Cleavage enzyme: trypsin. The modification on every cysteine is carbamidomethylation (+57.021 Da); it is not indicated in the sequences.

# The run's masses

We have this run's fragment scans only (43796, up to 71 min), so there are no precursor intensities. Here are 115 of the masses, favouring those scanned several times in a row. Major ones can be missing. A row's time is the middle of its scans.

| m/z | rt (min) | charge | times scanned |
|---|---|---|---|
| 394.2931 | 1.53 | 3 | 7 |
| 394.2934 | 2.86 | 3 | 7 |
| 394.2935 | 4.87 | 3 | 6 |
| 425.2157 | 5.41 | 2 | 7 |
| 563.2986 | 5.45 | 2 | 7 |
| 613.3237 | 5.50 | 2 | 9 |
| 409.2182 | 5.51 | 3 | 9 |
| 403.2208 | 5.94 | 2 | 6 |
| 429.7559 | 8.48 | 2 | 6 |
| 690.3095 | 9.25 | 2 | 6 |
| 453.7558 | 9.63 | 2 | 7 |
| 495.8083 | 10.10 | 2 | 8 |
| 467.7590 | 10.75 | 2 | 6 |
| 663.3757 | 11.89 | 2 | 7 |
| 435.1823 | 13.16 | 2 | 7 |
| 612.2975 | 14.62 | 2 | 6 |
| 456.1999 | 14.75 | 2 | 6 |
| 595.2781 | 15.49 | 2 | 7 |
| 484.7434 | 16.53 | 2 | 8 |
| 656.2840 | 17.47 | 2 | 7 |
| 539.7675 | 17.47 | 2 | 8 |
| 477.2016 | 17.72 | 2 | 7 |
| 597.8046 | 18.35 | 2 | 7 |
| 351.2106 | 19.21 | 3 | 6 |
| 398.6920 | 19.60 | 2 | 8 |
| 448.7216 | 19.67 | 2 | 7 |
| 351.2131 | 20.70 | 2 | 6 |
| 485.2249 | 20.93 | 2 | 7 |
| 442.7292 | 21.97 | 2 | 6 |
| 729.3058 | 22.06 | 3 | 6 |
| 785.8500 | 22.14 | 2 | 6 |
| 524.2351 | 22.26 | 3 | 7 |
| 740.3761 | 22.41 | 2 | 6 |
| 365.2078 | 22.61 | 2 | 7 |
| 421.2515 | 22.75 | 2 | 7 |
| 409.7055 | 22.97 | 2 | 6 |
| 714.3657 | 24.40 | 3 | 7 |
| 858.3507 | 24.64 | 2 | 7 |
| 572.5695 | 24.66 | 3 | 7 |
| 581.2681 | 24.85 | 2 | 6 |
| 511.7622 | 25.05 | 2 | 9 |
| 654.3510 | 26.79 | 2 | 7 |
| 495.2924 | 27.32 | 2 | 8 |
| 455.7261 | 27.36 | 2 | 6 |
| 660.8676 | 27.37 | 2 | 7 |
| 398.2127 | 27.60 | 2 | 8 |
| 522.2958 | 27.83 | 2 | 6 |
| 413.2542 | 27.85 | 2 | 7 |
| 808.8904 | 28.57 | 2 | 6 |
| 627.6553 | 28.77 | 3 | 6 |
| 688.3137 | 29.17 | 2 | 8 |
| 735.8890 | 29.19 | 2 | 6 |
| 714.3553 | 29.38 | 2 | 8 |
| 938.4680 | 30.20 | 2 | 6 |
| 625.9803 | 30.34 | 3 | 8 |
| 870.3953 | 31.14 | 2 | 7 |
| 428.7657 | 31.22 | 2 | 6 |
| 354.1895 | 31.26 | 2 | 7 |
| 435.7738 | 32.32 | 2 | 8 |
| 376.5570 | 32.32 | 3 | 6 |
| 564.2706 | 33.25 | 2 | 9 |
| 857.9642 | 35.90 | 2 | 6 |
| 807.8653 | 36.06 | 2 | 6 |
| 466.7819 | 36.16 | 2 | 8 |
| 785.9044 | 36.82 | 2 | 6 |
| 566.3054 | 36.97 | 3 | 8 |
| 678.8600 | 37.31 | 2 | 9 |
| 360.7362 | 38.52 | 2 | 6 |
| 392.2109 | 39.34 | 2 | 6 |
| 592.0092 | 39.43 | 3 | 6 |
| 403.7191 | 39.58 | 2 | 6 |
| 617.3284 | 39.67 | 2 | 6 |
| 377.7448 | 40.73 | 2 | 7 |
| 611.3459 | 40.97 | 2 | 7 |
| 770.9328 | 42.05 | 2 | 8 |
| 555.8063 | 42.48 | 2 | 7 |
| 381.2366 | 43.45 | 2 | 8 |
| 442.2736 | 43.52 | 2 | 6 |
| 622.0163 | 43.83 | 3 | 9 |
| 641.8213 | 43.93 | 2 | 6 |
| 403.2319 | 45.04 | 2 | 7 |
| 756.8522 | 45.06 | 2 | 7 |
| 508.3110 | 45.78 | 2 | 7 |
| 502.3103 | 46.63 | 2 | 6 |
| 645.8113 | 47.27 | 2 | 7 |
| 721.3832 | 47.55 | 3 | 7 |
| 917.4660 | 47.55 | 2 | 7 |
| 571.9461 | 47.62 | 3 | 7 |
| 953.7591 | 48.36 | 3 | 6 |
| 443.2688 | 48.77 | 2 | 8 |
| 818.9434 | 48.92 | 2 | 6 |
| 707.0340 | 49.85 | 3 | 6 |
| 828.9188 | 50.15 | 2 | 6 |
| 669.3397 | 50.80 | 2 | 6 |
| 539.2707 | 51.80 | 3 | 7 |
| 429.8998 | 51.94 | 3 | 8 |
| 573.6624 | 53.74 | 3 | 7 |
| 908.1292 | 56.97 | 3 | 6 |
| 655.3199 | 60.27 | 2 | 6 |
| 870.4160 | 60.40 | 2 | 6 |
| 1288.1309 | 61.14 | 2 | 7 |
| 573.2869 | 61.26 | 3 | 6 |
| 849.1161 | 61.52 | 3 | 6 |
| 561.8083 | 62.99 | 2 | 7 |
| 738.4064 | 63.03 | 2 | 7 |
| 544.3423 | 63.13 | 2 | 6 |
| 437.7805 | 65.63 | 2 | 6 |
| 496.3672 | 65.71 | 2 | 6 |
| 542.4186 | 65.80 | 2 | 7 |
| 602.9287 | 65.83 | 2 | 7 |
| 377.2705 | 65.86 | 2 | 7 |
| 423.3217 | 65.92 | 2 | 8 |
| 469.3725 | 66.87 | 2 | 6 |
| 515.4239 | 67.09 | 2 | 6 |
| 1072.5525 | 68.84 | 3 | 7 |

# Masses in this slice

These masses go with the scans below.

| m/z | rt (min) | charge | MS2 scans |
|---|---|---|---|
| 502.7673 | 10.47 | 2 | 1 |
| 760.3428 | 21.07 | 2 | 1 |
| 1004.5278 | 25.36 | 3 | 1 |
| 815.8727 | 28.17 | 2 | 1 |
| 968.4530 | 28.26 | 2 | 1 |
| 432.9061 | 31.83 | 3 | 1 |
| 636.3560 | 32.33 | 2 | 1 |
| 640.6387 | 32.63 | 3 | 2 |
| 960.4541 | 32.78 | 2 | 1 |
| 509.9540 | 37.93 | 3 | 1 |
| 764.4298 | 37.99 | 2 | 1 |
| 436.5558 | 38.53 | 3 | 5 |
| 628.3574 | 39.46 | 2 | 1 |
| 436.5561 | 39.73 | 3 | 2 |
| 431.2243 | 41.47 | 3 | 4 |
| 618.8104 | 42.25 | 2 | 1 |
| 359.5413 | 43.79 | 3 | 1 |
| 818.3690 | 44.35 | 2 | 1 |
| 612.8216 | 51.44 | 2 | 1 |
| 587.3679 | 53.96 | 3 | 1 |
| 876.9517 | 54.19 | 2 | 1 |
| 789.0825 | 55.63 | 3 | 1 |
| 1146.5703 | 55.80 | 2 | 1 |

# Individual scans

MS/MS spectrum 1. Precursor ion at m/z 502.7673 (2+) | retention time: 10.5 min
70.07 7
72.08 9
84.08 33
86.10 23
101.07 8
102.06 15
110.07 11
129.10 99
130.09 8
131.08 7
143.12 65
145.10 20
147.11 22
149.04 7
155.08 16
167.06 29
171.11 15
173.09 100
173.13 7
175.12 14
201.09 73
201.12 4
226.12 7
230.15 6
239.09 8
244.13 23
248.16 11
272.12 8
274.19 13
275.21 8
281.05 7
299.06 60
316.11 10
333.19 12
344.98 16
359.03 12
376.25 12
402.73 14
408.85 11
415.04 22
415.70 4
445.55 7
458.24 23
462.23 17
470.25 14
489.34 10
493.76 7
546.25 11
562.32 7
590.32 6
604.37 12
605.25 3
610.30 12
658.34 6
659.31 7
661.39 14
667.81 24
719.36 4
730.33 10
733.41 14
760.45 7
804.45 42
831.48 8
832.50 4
Assignments: 84.08 = K-NH3 immonium, 86.10 = L/I immonium, 102.06 = E immonium, 129.10 = y1-H2O, 130.09 = y1-NH3, 147.11 = y1, 173.09 = a2, 201.09 = b2, 230.15 = y2-H2O, 244.13 = a3, 248.16 = y2, 272.12 = b3, 316.11 = internal-AED, 376.25 = y3, 402.73 = y7++, 458.24 = y8-H2O++, 489.34 = y4, 493.76 = parent-H2O++, 604.37 = y5, 733.41 = y6, 804.45 = y7
Candidate peptides:
1) AEAEDIKTK (99%)
Likely co-fragmented peptide: GLDKDEQEKETGR, charge 3, m/z 502.25; its peaks: 171.11 = b2, 175.12 = y1, 333.19 = y3, 462.23 = y4, 590.32 = y5, 719.36 = y6

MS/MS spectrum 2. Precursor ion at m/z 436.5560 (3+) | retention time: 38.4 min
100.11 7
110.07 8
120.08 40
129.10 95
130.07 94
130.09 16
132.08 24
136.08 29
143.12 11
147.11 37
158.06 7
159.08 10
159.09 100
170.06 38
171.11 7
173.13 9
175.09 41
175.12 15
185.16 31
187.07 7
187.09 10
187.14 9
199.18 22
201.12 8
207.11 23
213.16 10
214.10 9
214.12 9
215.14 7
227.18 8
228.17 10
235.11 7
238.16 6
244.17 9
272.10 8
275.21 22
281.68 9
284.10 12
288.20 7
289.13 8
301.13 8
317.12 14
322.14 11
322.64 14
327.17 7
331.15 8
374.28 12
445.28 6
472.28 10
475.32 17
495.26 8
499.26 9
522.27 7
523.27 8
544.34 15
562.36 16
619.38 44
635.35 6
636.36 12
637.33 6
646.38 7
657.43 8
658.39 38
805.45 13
Assignments: 129.10 = y1-H2O, 130.09 = y1-NH3, 147.11 = y1, 159.09 = W immonium, 238.16 = y4++, 275.21 = y2, 281.68 = y5++, 284.10 = b2-NH3, 301.13 = b2, 374.28 = y3, 475.32 = y4, 495.26 = y8-H2O++, 544.34 = y5-H2O, 562.36 = y5, 619.38 = y6, 805.45 = y7
Candidate peptides:
1) WNW[+15.9949]WGSTVKK (75%)
2) none of these (25%)

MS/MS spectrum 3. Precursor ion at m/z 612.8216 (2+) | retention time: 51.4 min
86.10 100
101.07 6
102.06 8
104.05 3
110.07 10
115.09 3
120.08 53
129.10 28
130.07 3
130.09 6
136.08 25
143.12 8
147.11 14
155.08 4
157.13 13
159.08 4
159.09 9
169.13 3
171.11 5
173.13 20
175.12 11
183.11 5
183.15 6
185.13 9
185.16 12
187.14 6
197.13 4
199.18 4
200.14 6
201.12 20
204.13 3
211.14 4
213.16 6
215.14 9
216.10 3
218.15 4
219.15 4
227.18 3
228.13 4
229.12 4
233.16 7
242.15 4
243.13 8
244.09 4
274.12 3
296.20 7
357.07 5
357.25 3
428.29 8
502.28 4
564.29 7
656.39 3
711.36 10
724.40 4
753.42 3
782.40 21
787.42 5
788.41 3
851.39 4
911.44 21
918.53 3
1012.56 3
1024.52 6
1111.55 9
Assignments: nothing assigned
Candidate peptides: unassigned

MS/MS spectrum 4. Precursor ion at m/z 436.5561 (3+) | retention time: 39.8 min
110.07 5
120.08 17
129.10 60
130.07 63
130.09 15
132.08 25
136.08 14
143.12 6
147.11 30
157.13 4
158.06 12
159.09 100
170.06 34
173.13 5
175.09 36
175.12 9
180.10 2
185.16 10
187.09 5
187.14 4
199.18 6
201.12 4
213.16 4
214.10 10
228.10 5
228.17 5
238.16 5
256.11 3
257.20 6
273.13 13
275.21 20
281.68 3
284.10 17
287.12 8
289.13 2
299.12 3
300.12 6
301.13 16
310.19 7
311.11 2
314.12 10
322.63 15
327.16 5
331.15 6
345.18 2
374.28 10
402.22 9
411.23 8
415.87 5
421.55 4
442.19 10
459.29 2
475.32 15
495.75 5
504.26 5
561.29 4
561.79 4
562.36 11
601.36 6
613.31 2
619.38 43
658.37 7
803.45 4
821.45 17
Assignments: 129.10 = y1-H2O, 130.09 = y1-NH3, 147.11 = y1, 159.09 = W immonium, 173.13 = internal-TV-CO, 201.12 = internal-TV, 228.17 = internal-VK, 238.16 = y4++, 257.20 = y2-H2O, 273.13 = a2, 275.21 = y2, 281.68 = y5++, 284.10 = b2-NH3, 301.13 = b2, 310.19 = y6++, 345.18 = internal-GSTV, 374.28 = y3, 402.22 = y7-H2O++, 411.23 = y7++, 475.32 = y4, 495.75 = y8-NH3++, 504.26 = y8++, 561.29 = y9++, 561.79 = y9++ iso1, 562.36 = y5, 601.36 = y6-H2O, 619.38 = y6, 803.45 = y7-H2O, 821.45 = y7
Candidate peptides:
1) WNWW[+15.9949]GSTVKK (90%)

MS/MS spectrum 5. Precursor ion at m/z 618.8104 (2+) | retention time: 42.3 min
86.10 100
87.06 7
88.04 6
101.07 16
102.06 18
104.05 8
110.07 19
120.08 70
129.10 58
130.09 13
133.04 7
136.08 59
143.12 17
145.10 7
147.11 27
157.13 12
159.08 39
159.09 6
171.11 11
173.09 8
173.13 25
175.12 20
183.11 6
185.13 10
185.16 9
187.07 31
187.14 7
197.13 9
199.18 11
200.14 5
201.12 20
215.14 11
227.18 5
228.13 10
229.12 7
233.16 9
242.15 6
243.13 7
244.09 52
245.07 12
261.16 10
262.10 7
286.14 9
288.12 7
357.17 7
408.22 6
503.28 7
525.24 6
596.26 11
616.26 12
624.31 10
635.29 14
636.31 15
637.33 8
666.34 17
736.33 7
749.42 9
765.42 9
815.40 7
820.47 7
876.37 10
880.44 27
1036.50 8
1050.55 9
Assignments: nothing assigned
Candidate peptides: unidentified

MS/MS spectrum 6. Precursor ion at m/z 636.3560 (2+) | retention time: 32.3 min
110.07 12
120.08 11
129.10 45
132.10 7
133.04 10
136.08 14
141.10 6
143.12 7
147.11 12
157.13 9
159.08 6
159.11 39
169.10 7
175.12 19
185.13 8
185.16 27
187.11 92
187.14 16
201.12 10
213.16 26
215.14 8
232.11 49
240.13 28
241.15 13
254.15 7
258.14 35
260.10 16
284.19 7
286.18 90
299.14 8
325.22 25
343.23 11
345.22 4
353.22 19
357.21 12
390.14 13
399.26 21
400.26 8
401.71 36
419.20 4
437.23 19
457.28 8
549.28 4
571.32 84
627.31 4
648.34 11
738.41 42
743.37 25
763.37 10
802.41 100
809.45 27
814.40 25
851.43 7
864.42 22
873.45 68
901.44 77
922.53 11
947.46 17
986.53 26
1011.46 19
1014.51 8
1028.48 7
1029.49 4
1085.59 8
Assignments: 129.10 = y1-H2O, 147.11 = y1, 159.11 = a2, 169.10 = b2-H2O, 187.11 = b2, 254.15 = internal-PGV, 284.19 = internal-VIA, 286.18 = b3, 399.26 = b4, 400.26 = y4, 401.71 = y8++, 437.23 = y9++, 457.28 = y5, 738.41 = y8-CH4SO, 802.41 = y8, 809.45 = y9-CH4SO, 873.45 = y9, 922.53 = y10-CH4SO, 986.53 = y10, 1085.59 = y11
Candidate peptides:
1) SVVIAPTM[+15.9949]GPGVK (99%)

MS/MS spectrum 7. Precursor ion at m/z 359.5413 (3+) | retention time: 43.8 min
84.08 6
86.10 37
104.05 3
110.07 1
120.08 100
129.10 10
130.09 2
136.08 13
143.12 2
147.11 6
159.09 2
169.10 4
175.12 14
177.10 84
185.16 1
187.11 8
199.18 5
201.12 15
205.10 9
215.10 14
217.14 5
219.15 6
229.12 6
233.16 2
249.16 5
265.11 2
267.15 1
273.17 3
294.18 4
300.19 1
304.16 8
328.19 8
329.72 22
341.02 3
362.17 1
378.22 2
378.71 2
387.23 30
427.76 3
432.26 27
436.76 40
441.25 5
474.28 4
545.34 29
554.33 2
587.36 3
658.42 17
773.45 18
Assignments: 84.08 = K-NH3 immonium, 86.10 = L/I immonium, 120.08 = F immonium, 175.12 = y1, 177.10 = a2, 187.11 = internal-VD-CO, 201.12 = internal-DL-CO, 205.10 = b2, 215.10 = internal-VD, 229.12 = internal-DL, 273.17 = y4++, 328.19 = internal-VDL, 329.72 = y5++, 362.17 = internal-FVD, 378.22 = b7-H2O++, 378.71 = b7-NH3++, 387.23 = b7++, 427.76 = y7-H2O++, 432.26 = y3, 436.76 = y7++, 545.34 = y4, 658.42 = y5, 773.45 = b7
Candidate peptides:
1) GFVDLLKER (99%)

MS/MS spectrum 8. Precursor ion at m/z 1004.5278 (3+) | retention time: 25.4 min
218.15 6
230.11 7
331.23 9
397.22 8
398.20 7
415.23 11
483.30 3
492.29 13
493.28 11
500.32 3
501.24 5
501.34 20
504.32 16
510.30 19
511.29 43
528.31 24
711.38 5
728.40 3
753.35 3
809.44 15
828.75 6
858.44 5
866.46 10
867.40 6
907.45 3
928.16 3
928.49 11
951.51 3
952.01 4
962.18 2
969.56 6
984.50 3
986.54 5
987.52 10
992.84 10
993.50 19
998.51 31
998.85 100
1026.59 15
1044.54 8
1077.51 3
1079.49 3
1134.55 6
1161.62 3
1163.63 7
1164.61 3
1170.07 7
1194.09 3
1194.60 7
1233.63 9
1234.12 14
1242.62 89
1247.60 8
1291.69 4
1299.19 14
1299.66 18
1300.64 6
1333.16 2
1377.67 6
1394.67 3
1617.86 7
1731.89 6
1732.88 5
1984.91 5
Assignments: 218.15 = y2, 230.11 = b2, 331.23 = y3, 397.22 = b4-H2O, 398.20 = b4-NH3, 415.23 = b4, 500.32 = a5, 501.34 = y5, 510.30 = b5-H2O, 511.29 = b5-NH3, 528.31 = b5, 809.44 = y15++, 866.46 = y16++, 907.45 = b9-NH3, 928.16 = y27+++, 951.51 = y18++, 969.56 = y9, 984.50 = b19-H2O++, 993.50 = b19++, 998.51 = parent-H2O+++, 998.85 = parent-NH3+++, 1026.59 = y10, 1044.54 = y20++, 1163.63 = y11, 1194.09 = y23++, 1233.63 = y24-H2O++, 1234.12 = y24-NH3++, 1242.62 = y24++, 1247.60 = b24-NH3++, 1291.69 = y12, 1299.19 = y25++, 1377.67 = b14-NH3, 1617.86 = y15, 1731.89 = y16
Candidate peptides:
1) QTGKLPGNQGEAVNPTQQHGPKQDGILAK (99%)

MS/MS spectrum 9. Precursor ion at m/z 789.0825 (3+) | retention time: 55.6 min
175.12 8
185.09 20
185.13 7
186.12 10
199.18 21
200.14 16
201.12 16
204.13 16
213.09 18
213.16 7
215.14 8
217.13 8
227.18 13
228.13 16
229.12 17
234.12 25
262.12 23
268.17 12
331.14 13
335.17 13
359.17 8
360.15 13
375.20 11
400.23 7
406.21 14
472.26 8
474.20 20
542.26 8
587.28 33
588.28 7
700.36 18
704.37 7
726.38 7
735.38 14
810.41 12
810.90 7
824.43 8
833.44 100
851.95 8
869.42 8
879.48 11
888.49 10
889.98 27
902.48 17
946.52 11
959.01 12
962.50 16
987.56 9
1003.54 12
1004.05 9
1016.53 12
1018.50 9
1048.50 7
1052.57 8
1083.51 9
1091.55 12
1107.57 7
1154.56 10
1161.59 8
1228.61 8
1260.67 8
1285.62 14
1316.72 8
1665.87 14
Assignments: 185.09 = a2, 185.13 = internal-AL, 186.12 = y2-H2O, 199.18 = internal-LI-CO, 200.14 = internal-NL-CO, 204.13 = y2, 213.09 = b2, 213.16 = internal-IV, 227.18 = internal-LI, 228.13 = internal-NL, 234.12 = internal-FN-CO, 262.12 = internal-FN, 268.17 = internal-PVA, 335.17 = y3, 360.15 = b3, 375.20 = internal-FNL, 406.21 = y4, 472.26 = internal-PFNL, 474.20 = b4, 587.28 = b5, 700.36 = b6, 735.38 = y15++, 824.43 = y17-H2O++, 833.44 = y17++, 889.98 = y18++, 946.52 = y19++, 962.50 = y10, 1003.54 = y20++, 1091.55 = y11, 1228.61 = y12, 1285.62 = y13, 1665.87 = y17
Candidate peptides:
1) DPFNLIPVALGHEGTGEIVAMGK (99%)

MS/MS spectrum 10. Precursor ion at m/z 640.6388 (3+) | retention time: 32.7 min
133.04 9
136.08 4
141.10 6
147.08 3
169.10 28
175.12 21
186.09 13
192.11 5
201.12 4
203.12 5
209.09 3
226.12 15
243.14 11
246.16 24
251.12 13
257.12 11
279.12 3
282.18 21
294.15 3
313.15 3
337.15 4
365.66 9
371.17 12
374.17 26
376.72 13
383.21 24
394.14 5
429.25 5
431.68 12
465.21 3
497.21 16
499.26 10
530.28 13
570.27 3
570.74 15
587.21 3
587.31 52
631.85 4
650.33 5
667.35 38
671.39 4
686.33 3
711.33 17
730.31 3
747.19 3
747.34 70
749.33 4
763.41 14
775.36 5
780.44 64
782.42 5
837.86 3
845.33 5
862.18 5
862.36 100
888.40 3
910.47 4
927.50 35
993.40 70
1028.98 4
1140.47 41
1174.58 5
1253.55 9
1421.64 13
Assignments: 133.04 = C(cam) immonium, 141.10 = internal-PA-CO, 169.10 = internal-PA, 175.12 = y1, 186.09 = internal-GQ, 192.11 = y3++, 243.14 = internal-NK, 246.16 = y2, 251.12 = internal-FM-CO, 257.12 = b3, 279.12 = internal-FM, 282.18 = internal-PAI, 294.15 = y5++, 365.66 = y6-NH3++, 371.17 = b4, 374.17 = y6++, 383.21 = y3, 394.14 = internal-FMD, 429.25 = internal-PAIF, 431.68 = y7++, 497.21 = y8++, 499.26 = b5, 530.28 = y4, 570.27 = y5-NH3, 570.74 = y9++, 587.31 = y5, 650.33 = b7-NH3, 667.35 = b7, 711.33 = y12++, 730.31 = y6-NH3, 747.34 = y6, 763.41 = b8-NH3, 775.36 = y13++, 780.44 = b8, 845.33 = y7-NH3, 862.36 = y7, 910.47 = b9-NH3, 927.50 = b9, 993.40 = y8, 1140.47 = y9, 1253.55 = y10, 1421.64 = y12
Candidate peptides:
1) AGQNKPAIFMDCGFHAR (99%)

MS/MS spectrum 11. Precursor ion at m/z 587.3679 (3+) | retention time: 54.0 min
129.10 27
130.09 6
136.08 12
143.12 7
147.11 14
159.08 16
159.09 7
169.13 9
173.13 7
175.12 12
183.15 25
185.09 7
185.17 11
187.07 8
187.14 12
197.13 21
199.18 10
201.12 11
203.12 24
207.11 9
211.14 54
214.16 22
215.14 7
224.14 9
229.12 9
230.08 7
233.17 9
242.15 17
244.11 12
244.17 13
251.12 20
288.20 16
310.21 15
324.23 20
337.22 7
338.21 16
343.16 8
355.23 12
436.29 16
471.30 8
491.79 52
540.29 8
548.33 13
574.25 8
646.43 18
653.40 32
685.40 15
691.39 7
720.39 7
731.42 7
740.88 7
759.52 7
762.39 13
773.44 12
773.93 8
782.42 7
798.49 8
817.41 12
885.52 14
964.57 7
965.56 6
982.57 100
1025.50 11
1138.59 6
Assignments: 129.10 = y1-H2O, 130.09 = y1-NH3, 147.11 = y1, 169.13 = internal-VP-CO, 173.13 = internal-SI-CO, 183.15 = internal-PL-CO, 185.09 = internal-PS, 197.13 = internal-VP, 201.12 = internal-SI, 211.14 = internal-PL, 214.16 = a2, 224.14 = b2-H2O, 242.15 = b2, 244.17 = y2, 310.21 = internal-IVP, 324.23 = internal-PLI, 337.22 = b3-H2O, 338.21 = b3-NH3, 355.23 = b3, 436.29 = b4-H2O, 471.30 = y4, 491.79 = y9++, 548.33 = y10++, 646.43 = b6-H2O, 653.40 = y12++, 685.40 = y6, 759.52 = b7-H2O, 885.52 = y8, 982.57 = y9
Candidate peptides:
1) QLIVPLIPSIVDRAPK via the M+1 peak (99%)

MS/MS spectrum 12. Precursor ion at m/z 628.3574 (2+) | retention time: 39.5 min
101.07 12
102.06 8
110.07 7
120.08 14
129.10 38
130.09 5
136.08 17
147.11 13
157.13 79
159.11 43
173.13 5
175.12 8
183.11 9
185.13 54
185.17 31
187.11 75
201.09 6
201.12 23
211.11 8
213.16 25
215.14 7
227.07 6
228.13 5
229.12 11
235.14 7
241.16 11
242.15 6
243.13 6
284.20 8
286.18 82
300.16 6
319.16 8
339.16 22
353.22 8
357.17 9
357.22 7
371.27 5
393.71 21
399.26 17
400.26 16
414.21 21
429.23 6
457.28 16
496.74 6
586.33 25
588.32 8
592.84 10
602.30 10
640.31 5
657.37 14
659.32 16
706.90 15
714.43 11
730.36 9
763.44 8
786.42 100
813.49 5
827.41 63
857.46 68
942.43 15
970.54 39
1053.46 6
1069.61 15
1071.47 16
Relative to scan 6, this peptide measures about 16.00 Da lighter. Shared peaks include scan 6's b2, b3, b4, y1, y4 and y5. Moved by the same mass, divided by the ion's charge: scan 6's y8 to 786.42, y8++ to 393.71, y9 to 857.46, y9++ to 429.23, y10 to 970.54.
Assignments: 129.10 = y1-H2O, 130.09 = y1-NH3, 147.11 = y1, 159.11 = a2, 185.17 = internal-VI-CO, 187.11 = b2, 213.16 = internal-VI, 284.20 = internal-VIA, 286.18 = b3, 371.27 = a4, 393.71 = y8++, 399.26 = b4, 400.26 = y4, 429.23 = y9++, 457.28 = y5, 588.32 = y6, 786.42 = y8, 857.46 = y9, 970.54 = y10, 1069.61 = y11
Candidate peptides:
1) SVVIAPTMGPGVK (99%)
Likely co-fragmented peptide: ALEDPAGPWGDK, charge 2, m/z 628.30; its peaks: 185.13 = b2, 319.16 = y3, 602.30 = y5, 659.32 = y6, 730.36 = y7, 827.41 = y8, 942.43 = y9, 1071.47 = y10

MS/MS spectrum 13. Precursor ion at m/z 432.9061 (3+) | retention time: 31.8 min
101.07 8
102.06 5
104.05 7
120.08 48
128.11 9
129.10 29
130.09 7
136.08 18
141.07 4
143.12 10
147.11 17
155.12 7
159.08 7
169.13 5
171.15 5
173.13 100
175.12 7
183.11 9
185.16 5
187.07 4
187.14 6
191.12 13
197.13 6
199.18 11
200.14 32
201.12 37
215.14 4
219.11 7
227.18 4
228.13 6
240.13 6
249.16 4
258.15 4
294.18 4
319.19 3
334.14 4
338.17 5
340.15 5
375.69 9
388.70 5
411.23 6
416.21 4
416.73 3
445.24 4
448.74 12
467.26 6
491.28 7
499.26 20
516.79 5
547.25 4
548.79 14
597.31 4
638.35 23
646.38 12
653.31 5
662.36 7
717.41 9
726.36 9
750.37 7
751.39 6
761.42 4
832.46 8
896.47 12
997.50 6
Assignments: 102.06 = E immonium, 104.05 = M immonium, 120.08 = F immonium, 129.10 = y1-H2O, 130.09 = y1-NH3, 141.07 = internal-TG-H2O, 147.11 = y1, 159.08 = internal-TG, 173.13 = a2, 183.11 = b2-H2O, 201.12 = b2, 240.13 = internal-VTG-H2O, 258.15 = internal-VTG, 416.73 = y7-CH4SO++, 448.74 = y7++, 467.26 = y8-CH4SO++, 499.26 = y8++, 516.79 = y9-CH4SO++, 548.79 = y9++, 597.31 = y4, 662.36 = y5-CH4SO, 726.36 = y5, 832.46 = y7-CH4SO, 896.47 = y7, 997.50 = y8
Candidate peptides:
1) TVVTGIEM[+15.9949]FRK (99%)

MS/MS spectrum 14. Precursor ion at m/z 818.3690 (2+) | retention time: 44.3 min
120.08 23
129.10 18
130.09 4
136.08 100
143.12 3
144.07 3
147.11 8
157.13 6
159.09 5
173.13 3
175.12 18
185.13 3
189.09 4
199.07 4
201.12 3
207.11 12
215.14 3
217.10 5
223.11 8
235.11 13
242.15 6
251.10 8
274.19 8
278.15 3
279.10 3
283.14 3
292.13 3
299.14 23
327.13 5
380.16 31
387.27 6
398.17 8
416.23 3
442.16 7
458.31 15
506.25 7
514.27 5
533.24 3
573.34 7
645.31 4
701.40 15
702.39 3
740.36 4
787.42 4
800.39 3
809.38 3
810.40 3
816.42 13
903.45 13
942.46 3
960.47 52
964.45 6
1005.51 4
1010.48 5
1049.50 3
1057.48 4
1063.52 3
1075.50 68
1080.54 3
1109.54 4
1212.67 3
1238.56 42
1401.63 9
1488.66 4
Assignments: 120.08 = F immonium, 136.08 = Y immonium, 157.13 = internal-AL-CO, 175.12 = y1, 185.13 = internal-AL, 207.11 = a2, 223.11 = internal-SY-CO, 235.11 = b2, 251.10 = internal-SY, 274.19 = y2, 279.10 = internal-YD, 299.14 = internal-YY-CO, 327.13 = internal-YY, 380.16 = b3-H2O, 387.27 = y3, 398.17 = b3, 442.16 = internal-YYD, 458.31 = y4, 573.34 = y5, 816.42 = y7, 903.45 = y8, 942.46 = y9-H2O, 960.47 = y9, 1057.48 = y10-H2O, 1075.50 = y10, 1238.56 = y11, 1401.63 = y12, 1488.66 = y13
Candidate peptides:
1) FSYYDGSDQDALVR (99%)

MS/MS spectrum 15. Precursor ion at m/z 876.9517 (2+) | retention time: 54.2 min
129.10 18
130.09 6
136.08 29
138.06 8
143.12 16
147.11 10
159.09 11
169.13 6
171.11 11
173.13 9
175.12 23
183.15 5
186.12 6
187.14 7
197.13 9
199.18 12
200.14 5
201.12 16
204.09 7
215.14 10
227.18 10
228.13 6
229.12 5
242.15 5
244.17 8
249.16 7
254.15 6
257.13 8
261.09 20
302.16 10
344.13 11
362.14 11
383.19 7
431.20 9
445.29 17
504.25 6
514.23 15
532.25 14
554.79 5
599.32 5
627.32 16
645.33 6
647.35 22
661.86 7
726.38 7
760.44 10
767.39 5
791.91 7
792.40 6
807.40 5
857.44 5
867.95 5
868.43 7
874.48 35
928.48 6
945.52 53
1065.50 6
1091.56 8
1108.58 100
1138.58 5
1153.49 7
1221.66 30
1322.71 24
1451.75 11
Assignments: 136.08 = Y immonium, 143.12 = a2, 171.11 = b2, 173.13 = internal-IS-CO, 175.12 = y1, 187.14 = internal-TI-CO, 197.13 = internal-TI-H2O, 200.14 = internal-AK, 201.12 = internal-IS, 215.14 = internal-TI, 228.13 = internal-NI, 261.09 = internal-ME, 302.16 = b3, 344.13 = internal-MET-H2O, 362.14 = internal-MET, 431.20 = b4, 445.29 = y4, 504.25 = a5, 514.23 = b5-H2O, 532.25 = b5, 554.79 = y10++, 627.32 = b6-H2O, 645.33 = b6, 647.35 = y6, 661.86 = y12++, 726.38 = y13++, 760.44 = y7, 791.91 = y14++, 867.95 = parent-H2O++, 874.48 = y8, 928.48 = y9-NH3, 945.52 = y9, 1091.56 = y10-NH3, 1108.58 = y10, 1221.66 = y11, 1322.71 = y12, 1451.75 = y13
Candidate peptides:
1) GIMETIYANISDAAKR (99%)

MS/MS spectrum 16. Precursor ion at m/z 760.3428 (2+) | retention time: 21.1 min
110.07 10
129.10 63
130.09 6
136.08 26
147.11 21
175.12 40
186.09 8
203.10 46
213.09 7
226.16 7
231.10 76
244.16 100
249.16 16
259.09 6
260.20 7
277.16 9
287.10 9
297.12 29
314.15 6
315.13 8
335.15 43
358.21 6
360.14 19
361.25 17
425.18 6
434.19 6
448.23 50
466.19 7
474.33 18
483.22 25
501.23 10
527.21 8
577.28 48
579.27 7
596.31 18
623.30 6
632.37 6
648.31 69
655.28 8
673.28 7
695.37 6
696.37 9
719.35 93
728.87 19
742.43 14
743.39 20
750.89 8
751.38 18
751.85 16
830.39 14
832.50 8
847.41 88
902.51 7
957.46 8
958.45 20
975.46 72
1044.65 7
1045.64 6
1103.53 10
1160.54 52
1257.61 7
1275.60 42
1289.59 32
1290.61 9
Assignments: 175.12 = y1, 186.09 = internal-GQ, 203.10 = a2, 213.09 = b2-H2O, 231.10 = b2, 259.09 = internal-EE, 297.12 = internal-EGQ-H2O, 314.15 = internal-GQQ, 315.13 = internal-EGQ, 335.15 = y2, 360.14 = b3, 448.23 = y3, 527.21 = b5-H2O, 577.28 = y4, 648.31 = y5, 673.28 = b6, 719.35 = y6, 830.39 = y7-NH3, 847.41 = y7, 957.46 = y8-H2O, 958.45 = y8-NH3, 975.46 = y8, 1103.53 = y9, 1160.54 = y10, 1289.59 = y11
Candidate peptides:
1) TEEGQQQAAEICR (99%)

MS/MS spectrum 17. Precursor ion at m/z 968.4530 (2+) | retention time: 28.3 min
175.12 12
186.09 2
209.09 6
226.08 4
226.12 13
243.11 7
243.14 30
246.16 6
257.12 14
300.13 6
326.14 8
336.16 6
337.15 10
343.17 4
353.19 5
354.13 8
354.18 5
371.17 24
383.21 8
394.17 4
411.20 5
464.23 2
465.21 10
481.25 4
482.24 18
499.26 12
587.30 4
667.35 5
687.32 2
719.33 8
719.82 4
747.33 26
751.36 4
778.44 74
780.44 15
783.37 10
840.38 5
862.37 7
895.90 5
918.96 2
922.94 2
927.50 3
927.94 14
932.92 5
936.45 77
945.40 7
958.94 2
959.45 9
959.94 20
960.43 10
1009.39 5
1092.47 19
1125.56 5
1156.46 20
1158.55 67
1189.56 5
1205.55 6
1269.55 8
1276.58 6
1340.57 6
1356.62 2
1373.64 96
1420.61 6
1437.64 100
Against scan 10, this peptide measures about 16.00 Da heavier. Recurring here: scan 10's b8, b9, y1, y2, y3, y5, y6 and y7. Shifted by that mass, divided by the ion's charge: scan 10's y8 to 1009.39, y9 to 1156.46, y10 to 1269.55, y12 to 1437.64, y12++ to 719.33.
Assignments: 175.12 = y1, 186.09 = internal-GQ, 243.11 = internal-QN, 243.14 = internal-NK, 246.16 = y2, 257.12 = b3, 300.13 = internal-GQN, 343.17 = a4, 354.13 = b4-NH3, 371.17 = b4, 383.21 = y3, 481.25 = b5-H2O, 482.24 = b5-NH3, 499.26 = b5, 587.30 = y5, 667.35 = b7, 687.32 = y12-CH4SO++, 719.33 = y12++, 747.33 = y6, 751.36 = y13-CH4SO++, 780.44 = b8, 783.37 = y13++, 840.38 = y14++, 862.37 = y7, 895.90 = y15-NH3++, 927.50 = b9, 932.92 = y16++, 936.45 = parent-CH4SO++, 945.40 = y8-CH4SO, 959.45 = parent-H2O++, 959.94 = parent-NH3++, 1009.39 = y8, 1092.47 = y9-CH4SO, 1125.56 = b11-CH4SO, 1156.46 = y9, 1189.56 = b11, 1205.55 = y10-CH4SO, 1269.55 = y10, 1276.58 = y11-CH4SO, 1340.57 = y11, 1373.64 = y12-CH4SO, 1420.61 = y12-NH3, 1437.64 = y12
Candidate peptides:
1) AGQNKPAIFM[+15.9949]DCGFHAR (99%)

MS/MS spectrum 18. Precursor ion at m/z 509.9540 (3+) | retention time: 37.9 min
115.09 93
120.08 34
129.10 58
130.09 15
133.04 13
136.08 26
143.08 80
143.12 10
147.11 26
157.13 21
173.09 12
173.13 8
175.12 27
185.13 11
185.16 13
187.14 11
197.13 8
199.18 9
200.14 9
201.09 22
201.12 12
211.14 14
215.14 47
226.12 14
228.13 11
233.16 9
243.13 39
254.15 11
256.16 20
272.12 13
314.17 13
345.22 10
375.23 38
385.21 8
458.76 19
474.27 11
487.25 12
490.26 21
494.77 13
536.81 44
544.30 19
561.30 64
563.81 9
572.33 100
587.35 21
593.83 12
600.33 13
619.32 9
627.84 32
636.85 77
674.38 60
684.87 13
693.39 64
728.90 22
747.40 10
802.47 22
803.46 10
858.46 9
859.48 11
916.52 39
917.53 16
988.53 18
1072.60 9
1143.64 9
Assignments: 115.09 = a2, 143.08 = b2, 157.13 = internal-AL-CO, 173.09 = internal-EA-CO, 173.13 = internal-TV-CO, 175.12 = y1, 185.13 = internal-AL, 201.09 = internal-EA, 201.12 = internal-TV, 215.14 = internal-LE-CO, 228.13 = internal-AGV, 243.13 = internal-LE, 256.16 = b3, 314.17 = internal-ALE, 375.23 = y3, 385.21 = b4, 458.76 = y8++, 490.26 = y4, 536.81 = y10++, 561.30 = y5, 563.81 = y11-NH3++, 572.33 = y11++, 619.32 = b13-NH3++, 627.84 = b13++, 636.85 = y12++, 674.38 = y6, 684.87 = y13-NH3++, 693.39 = y13++, 728.90 = y14++, 802.47 = y7, 916.52 = y8, 1072.60 = y10, 1143.64 = y11
Candidate peptides:
1) AALEAGVNKLADTVR (99%)

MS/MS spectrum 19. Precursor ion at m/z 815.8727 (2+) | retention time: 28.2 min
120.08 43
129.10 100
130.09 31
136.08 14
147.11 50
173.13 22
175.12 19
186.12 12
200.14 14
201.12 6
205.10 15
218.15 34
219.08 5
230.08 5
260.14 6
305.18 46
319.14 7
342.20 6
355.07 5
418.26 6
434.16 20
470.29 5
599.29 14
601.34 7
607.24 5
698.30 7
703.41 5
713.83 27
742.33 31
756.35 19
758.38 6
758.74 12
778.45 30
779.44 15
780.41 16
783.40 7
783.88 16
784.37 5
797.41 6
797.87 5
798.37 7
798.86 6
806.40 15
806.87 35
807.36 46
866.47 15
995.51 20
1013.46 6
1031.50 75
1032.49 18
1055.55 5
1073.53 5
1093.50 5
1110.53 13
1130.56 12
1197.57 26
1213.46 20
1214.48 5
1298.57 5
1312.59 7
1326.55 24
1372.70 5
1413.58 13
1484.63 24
Assignments: 120.08 = F immonium, 129.10 = y1-H2O, 130.09 = y1-NH3, 136.08 = Y immonium, 147.11 = y1, 200.14 = y2-H2O, 201.12 = y2-NH3, 205.10 = b2, 218.15 = y2, 230.08 = internal-ND, 305.18 = y3, 319.14 = b3, 418.26 = y4, 434.16 = b4, 599.29 = y10++, 607.24 = b10++, 698.30 = b12-H2O++, 703.41 = y6, 713.83 = y12++, 742.33 = y13++, 806.87 = parent-H2O++, 807.36 = parent-NH3++, 866.47 = y7, 995.51 = y8, 1093.50 = y9-NH3, 1110.53 = y9, 1197.57 = y10, 1213.46 = b10, 1312.59 = y11, 1326.55 = b11, 1413.58 = b12, 1484.63 = b13
Candidate peptides:
1) FGNDSDEYREISAK (99%)

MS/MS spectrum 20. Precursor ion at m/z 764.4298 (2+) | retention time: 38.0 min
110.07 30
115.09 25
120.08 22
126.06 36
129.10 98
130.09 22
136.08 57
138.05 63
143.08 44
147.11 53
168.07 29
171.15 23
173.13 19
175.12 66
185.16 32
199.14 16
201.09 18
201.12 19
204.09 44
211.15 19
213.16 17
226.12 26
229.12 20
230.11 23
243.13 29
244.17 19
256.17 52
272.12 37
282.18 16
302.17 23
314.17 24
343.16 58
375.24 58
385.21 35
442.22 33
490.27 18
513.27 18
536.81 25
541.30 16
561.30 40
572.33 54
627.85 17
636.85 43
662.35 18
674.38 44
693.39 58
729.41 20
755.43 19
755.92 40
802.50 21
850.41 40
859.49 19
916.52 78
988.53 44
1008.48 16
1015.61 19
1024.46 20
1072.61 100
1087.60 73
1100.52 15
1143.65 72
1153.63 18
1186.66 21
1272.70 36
Same neutral mass as scan 18, at another charge and at about the same time. The peaks in common include scan 18's y6, y8, y10, y10++, y11, y11++, y12++ and y13++.
Assignments: 115.09 = a2, 143.08 = b2, 173.13 = internal-TV-CO, 175.12 = y1, 201.09 = internal-EA, 201.12 = internal-TV, 243.13 = internal-LE, 256.17 = b3, 314.17 = internal-ALE, 375.24 = y3, 385.21 = b4, 490.27 = y4, 513.27 = b6, 536.81 = y10++, 561.30 = y5, 572.33 = y11++, 627.85 = b13++, 636.85 = y12++, 674.38 = y6, 693.39 = y13++, 755.43 = parent-H2O++, 755.92 = parent-NH3++, 916.52 = y8, 1072.61 = y10, 1143.65 = y11, 1153.63 = b12, 1272.70 = y12
Candidate peptides:
1) AALEAGVNKLADTVR (99%)

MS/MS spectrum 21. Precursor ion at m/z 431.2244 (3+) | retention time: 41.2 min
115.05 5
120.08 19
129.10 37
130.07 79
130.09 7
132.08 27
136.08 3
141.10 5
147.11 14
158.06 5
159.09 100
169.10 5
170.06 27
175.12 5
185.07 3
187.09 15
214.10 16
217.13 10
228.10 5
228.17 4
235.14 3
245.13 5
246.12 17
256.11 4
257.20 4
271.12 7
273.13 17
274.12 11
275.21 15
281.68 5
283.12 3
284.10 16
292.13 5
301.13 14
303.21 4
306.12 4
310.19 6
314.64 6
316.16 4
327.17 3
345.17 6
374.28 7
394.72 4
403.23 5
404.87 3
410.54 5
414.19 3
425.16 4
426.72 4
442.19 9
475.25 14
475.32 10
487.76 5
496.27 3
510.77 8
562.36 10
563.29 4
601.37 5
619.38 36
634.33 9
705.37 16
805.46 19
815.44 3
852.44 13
Compared with scan 4, the neutral mass is about 16.00 Da lighter. Shared peaks include that scan's y1, y2, y3, y4, y5, y5++, y6 and y6++. Moved by the same mass, divided by the ion's charge: scan 4's y7 to 805.46, y7++ to 403.23, y8++ to 496.27.
Assignments: 129.10 = y1-H2O, 130.09 = y1-NH3, 147.11 = y1, 159.09 = W immonium, 228.17 = internal-VK, 257.20 = y2-H2O, 273.13 = a2, 275.21 = y2, 281.68 = y5++, 283.12 = b2-H2O, 284.10 = b2-NH3, 301.13 = b2, 310.19 = y6++, 345.17 = internal-GSTV, 374.28 = y3, 394.72 = y7-NH3++, 403.23 = y7++, 475.32 = y4, 487.76 = y8-NH3++, 496.27 = y8++, 562.36 = y5, 601.37 = y6-H2O, 619.38 = y6, 805.46 = y7
Candidate peptides:
1) WNWWGSTVKK (99%)

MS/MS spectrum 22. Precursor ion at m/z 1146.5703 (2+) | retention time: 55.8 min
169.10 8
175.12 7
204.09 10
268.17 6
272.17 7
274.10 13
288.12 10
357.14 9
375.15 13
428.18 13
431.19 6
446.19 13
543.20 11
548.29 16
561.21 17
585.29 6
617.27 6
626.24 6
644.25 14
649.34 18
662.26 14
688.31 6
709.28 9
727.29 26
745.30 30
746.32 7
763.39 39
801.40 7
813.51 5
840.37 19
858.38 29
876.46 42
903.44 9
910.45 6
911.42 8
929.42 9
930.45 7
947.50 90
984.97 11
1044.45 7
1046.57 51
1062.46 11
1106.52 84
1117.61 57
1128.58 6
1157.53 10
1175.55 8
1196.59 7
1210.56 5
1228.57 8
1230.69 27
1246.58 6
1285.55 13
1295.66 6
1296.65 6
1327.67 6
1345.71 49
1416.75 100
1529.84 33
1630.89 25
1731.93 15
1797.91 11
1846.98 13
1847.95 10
Assignments: 274.10 = b3, 288.12 = internal-GET, 357.14 = b4-H2O, 375.15 = b4, 428.18 = b5-H2O, 446.19 = b5, 543.20 = b6-H2O, 548.29 = y4, 561.21 = b6, 644.25 = b7-H2O, 649.34 = y5, 662.26 = b7, 745.30 = b8-H2O, 763.39 = y6, 858.38 = b9-H2O, 876.46 = y7, 929.42 = b10-H2O, 947.50 = y8, 1044.45 = b11-H2O, 1046.57 = y9, 1062.46 = b11, 1117.61 = y10, 1157.53 = b12-H2O, 1175.55 = b12, 1228.57 = b13-H2O, 1230.69 = y11, 1246.58 = b13, 1345.71 = y12, 1416.75 = y13, 1529.84 = y14, 1630.89 = y15, 1731.93 = y16, 1846.98 = y17
Candidate peptides:
1) SGETADTTIADLAVALNTCQIK (99%)

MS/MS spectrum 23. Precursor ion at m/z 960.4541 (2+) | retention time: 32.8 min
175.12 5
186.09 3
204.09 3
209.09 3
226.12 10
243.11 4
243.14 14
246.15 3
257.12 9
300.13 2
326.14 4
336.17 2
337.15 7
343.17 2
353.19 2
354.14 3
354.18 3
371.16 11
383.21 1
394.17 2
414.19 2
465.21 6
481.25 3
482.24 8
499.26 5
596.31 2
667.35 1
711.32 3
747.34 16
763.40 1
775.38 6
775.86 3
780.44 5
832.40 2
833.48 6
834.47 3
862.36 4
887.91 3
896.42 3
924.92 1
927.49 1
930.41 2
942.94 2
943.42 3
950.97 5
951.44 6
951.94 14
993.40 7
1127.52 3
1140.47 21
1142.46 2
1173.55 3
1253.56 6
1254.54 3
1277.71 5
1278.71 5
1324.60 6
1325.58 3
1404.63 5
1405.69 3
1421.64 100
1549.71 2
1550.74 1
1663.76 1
Same neutral mass as scan 10, at another charge and at about the same time. Recurring here: that scan's y6, y7, y8, y9, y10, y12, y12++ and y13++.
Assignments: 175.12 = y1, 186.09 = internal-GQ, 243.11 = internal-QN, 243.14 = internal-NK, 246.15 = y2, 257.12 = b3, 300.13 = internal-GQN, 343.17 = a4, 354.14 = b4-NH3, 371.16 = b4, 383.21 = y3, 481.25 = b5-H2O, 482.24 = b5-NH3, 499.26 = b5, 596.31 = b6, 667.35 = b7, 711.32 = y12++, 747.34 = y6, 763.40 = b8-NH3, 775.38 = y13++, 780.44 = b8, 832.40 = y14++, 862.36 = y7, 887.91 = y15-NH3++, 896.42 = y15++, 924.92 = y16++, 927.49 = b9, 951.44 = parent-H2O++, 951.94 = parent-NH3++, 993.40 = y8, 1140.47 = y9, 1173.55 = b11, 1253.56 = y10, 1324.60 = y11, 1404.63 = y12-NH3, 1421.64 = y12, 1549.71 = y13, 1663.76 = y14
Candidate peptides:
1) AGQNKPAIFMDCGFHAR (99%)

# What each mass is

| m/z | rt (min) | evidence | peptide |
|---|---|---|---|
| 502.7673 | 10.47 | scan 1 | AEAEDIKTK |
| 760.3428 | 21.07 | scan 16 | TEEGQQQAAEICR |
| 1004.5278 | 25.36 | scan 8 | QTGKLPGNQGEAVNPTQQHGPKQDGILAK |
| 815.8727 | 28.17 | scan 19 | FGNDSDEYREISAK |
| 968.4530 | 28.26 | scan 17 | AGQNKPAIFM[+15.9949]DCGFHAR |
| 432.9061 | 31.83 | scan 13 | TVVTGIEM[+15.9949]FRK |
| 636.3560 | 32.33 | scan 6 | SVVIAPTM[+15.9949]GPGVK |
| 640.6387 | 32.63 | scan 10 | AGQNKPAIFMDCGFHAR |
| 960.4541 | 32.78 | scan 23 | AGQNKPAIFMDCGFHAR |
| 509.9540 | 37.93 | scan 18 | AALEAGVNKLADTVR |
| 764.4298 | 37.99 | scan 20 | AALEAGVNKLADTVR |
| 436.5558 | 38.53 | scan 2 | WNW[+15.9949]WGSTVKK (uncertain) |
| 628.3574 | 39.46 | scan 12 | SVVIAPTMGPGVK |
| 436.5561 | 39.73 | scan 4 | WNWW[+15.9949]GSTVKK |
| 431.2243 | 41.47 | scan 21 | WNWWGSTVKK |
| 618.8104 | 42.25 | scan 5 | unassigned |
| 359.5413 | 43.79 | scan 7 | GFVDLLKER |
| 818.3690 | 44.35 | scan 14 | FSYYDGSDQDALVR |
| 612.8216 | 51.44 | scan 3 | unassigned |
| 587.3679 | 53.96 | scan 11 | QLIVPLIPSIVDRAPK via the M+1 peak |
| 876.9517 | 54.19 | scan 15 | GIMETIYANISDAAKR |
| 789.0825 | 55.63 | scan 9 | DPFNLIPVALGHEGTGEIVAMGK |
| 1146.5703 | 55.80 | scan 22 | SGETADTTIADLAVALNTCQIK |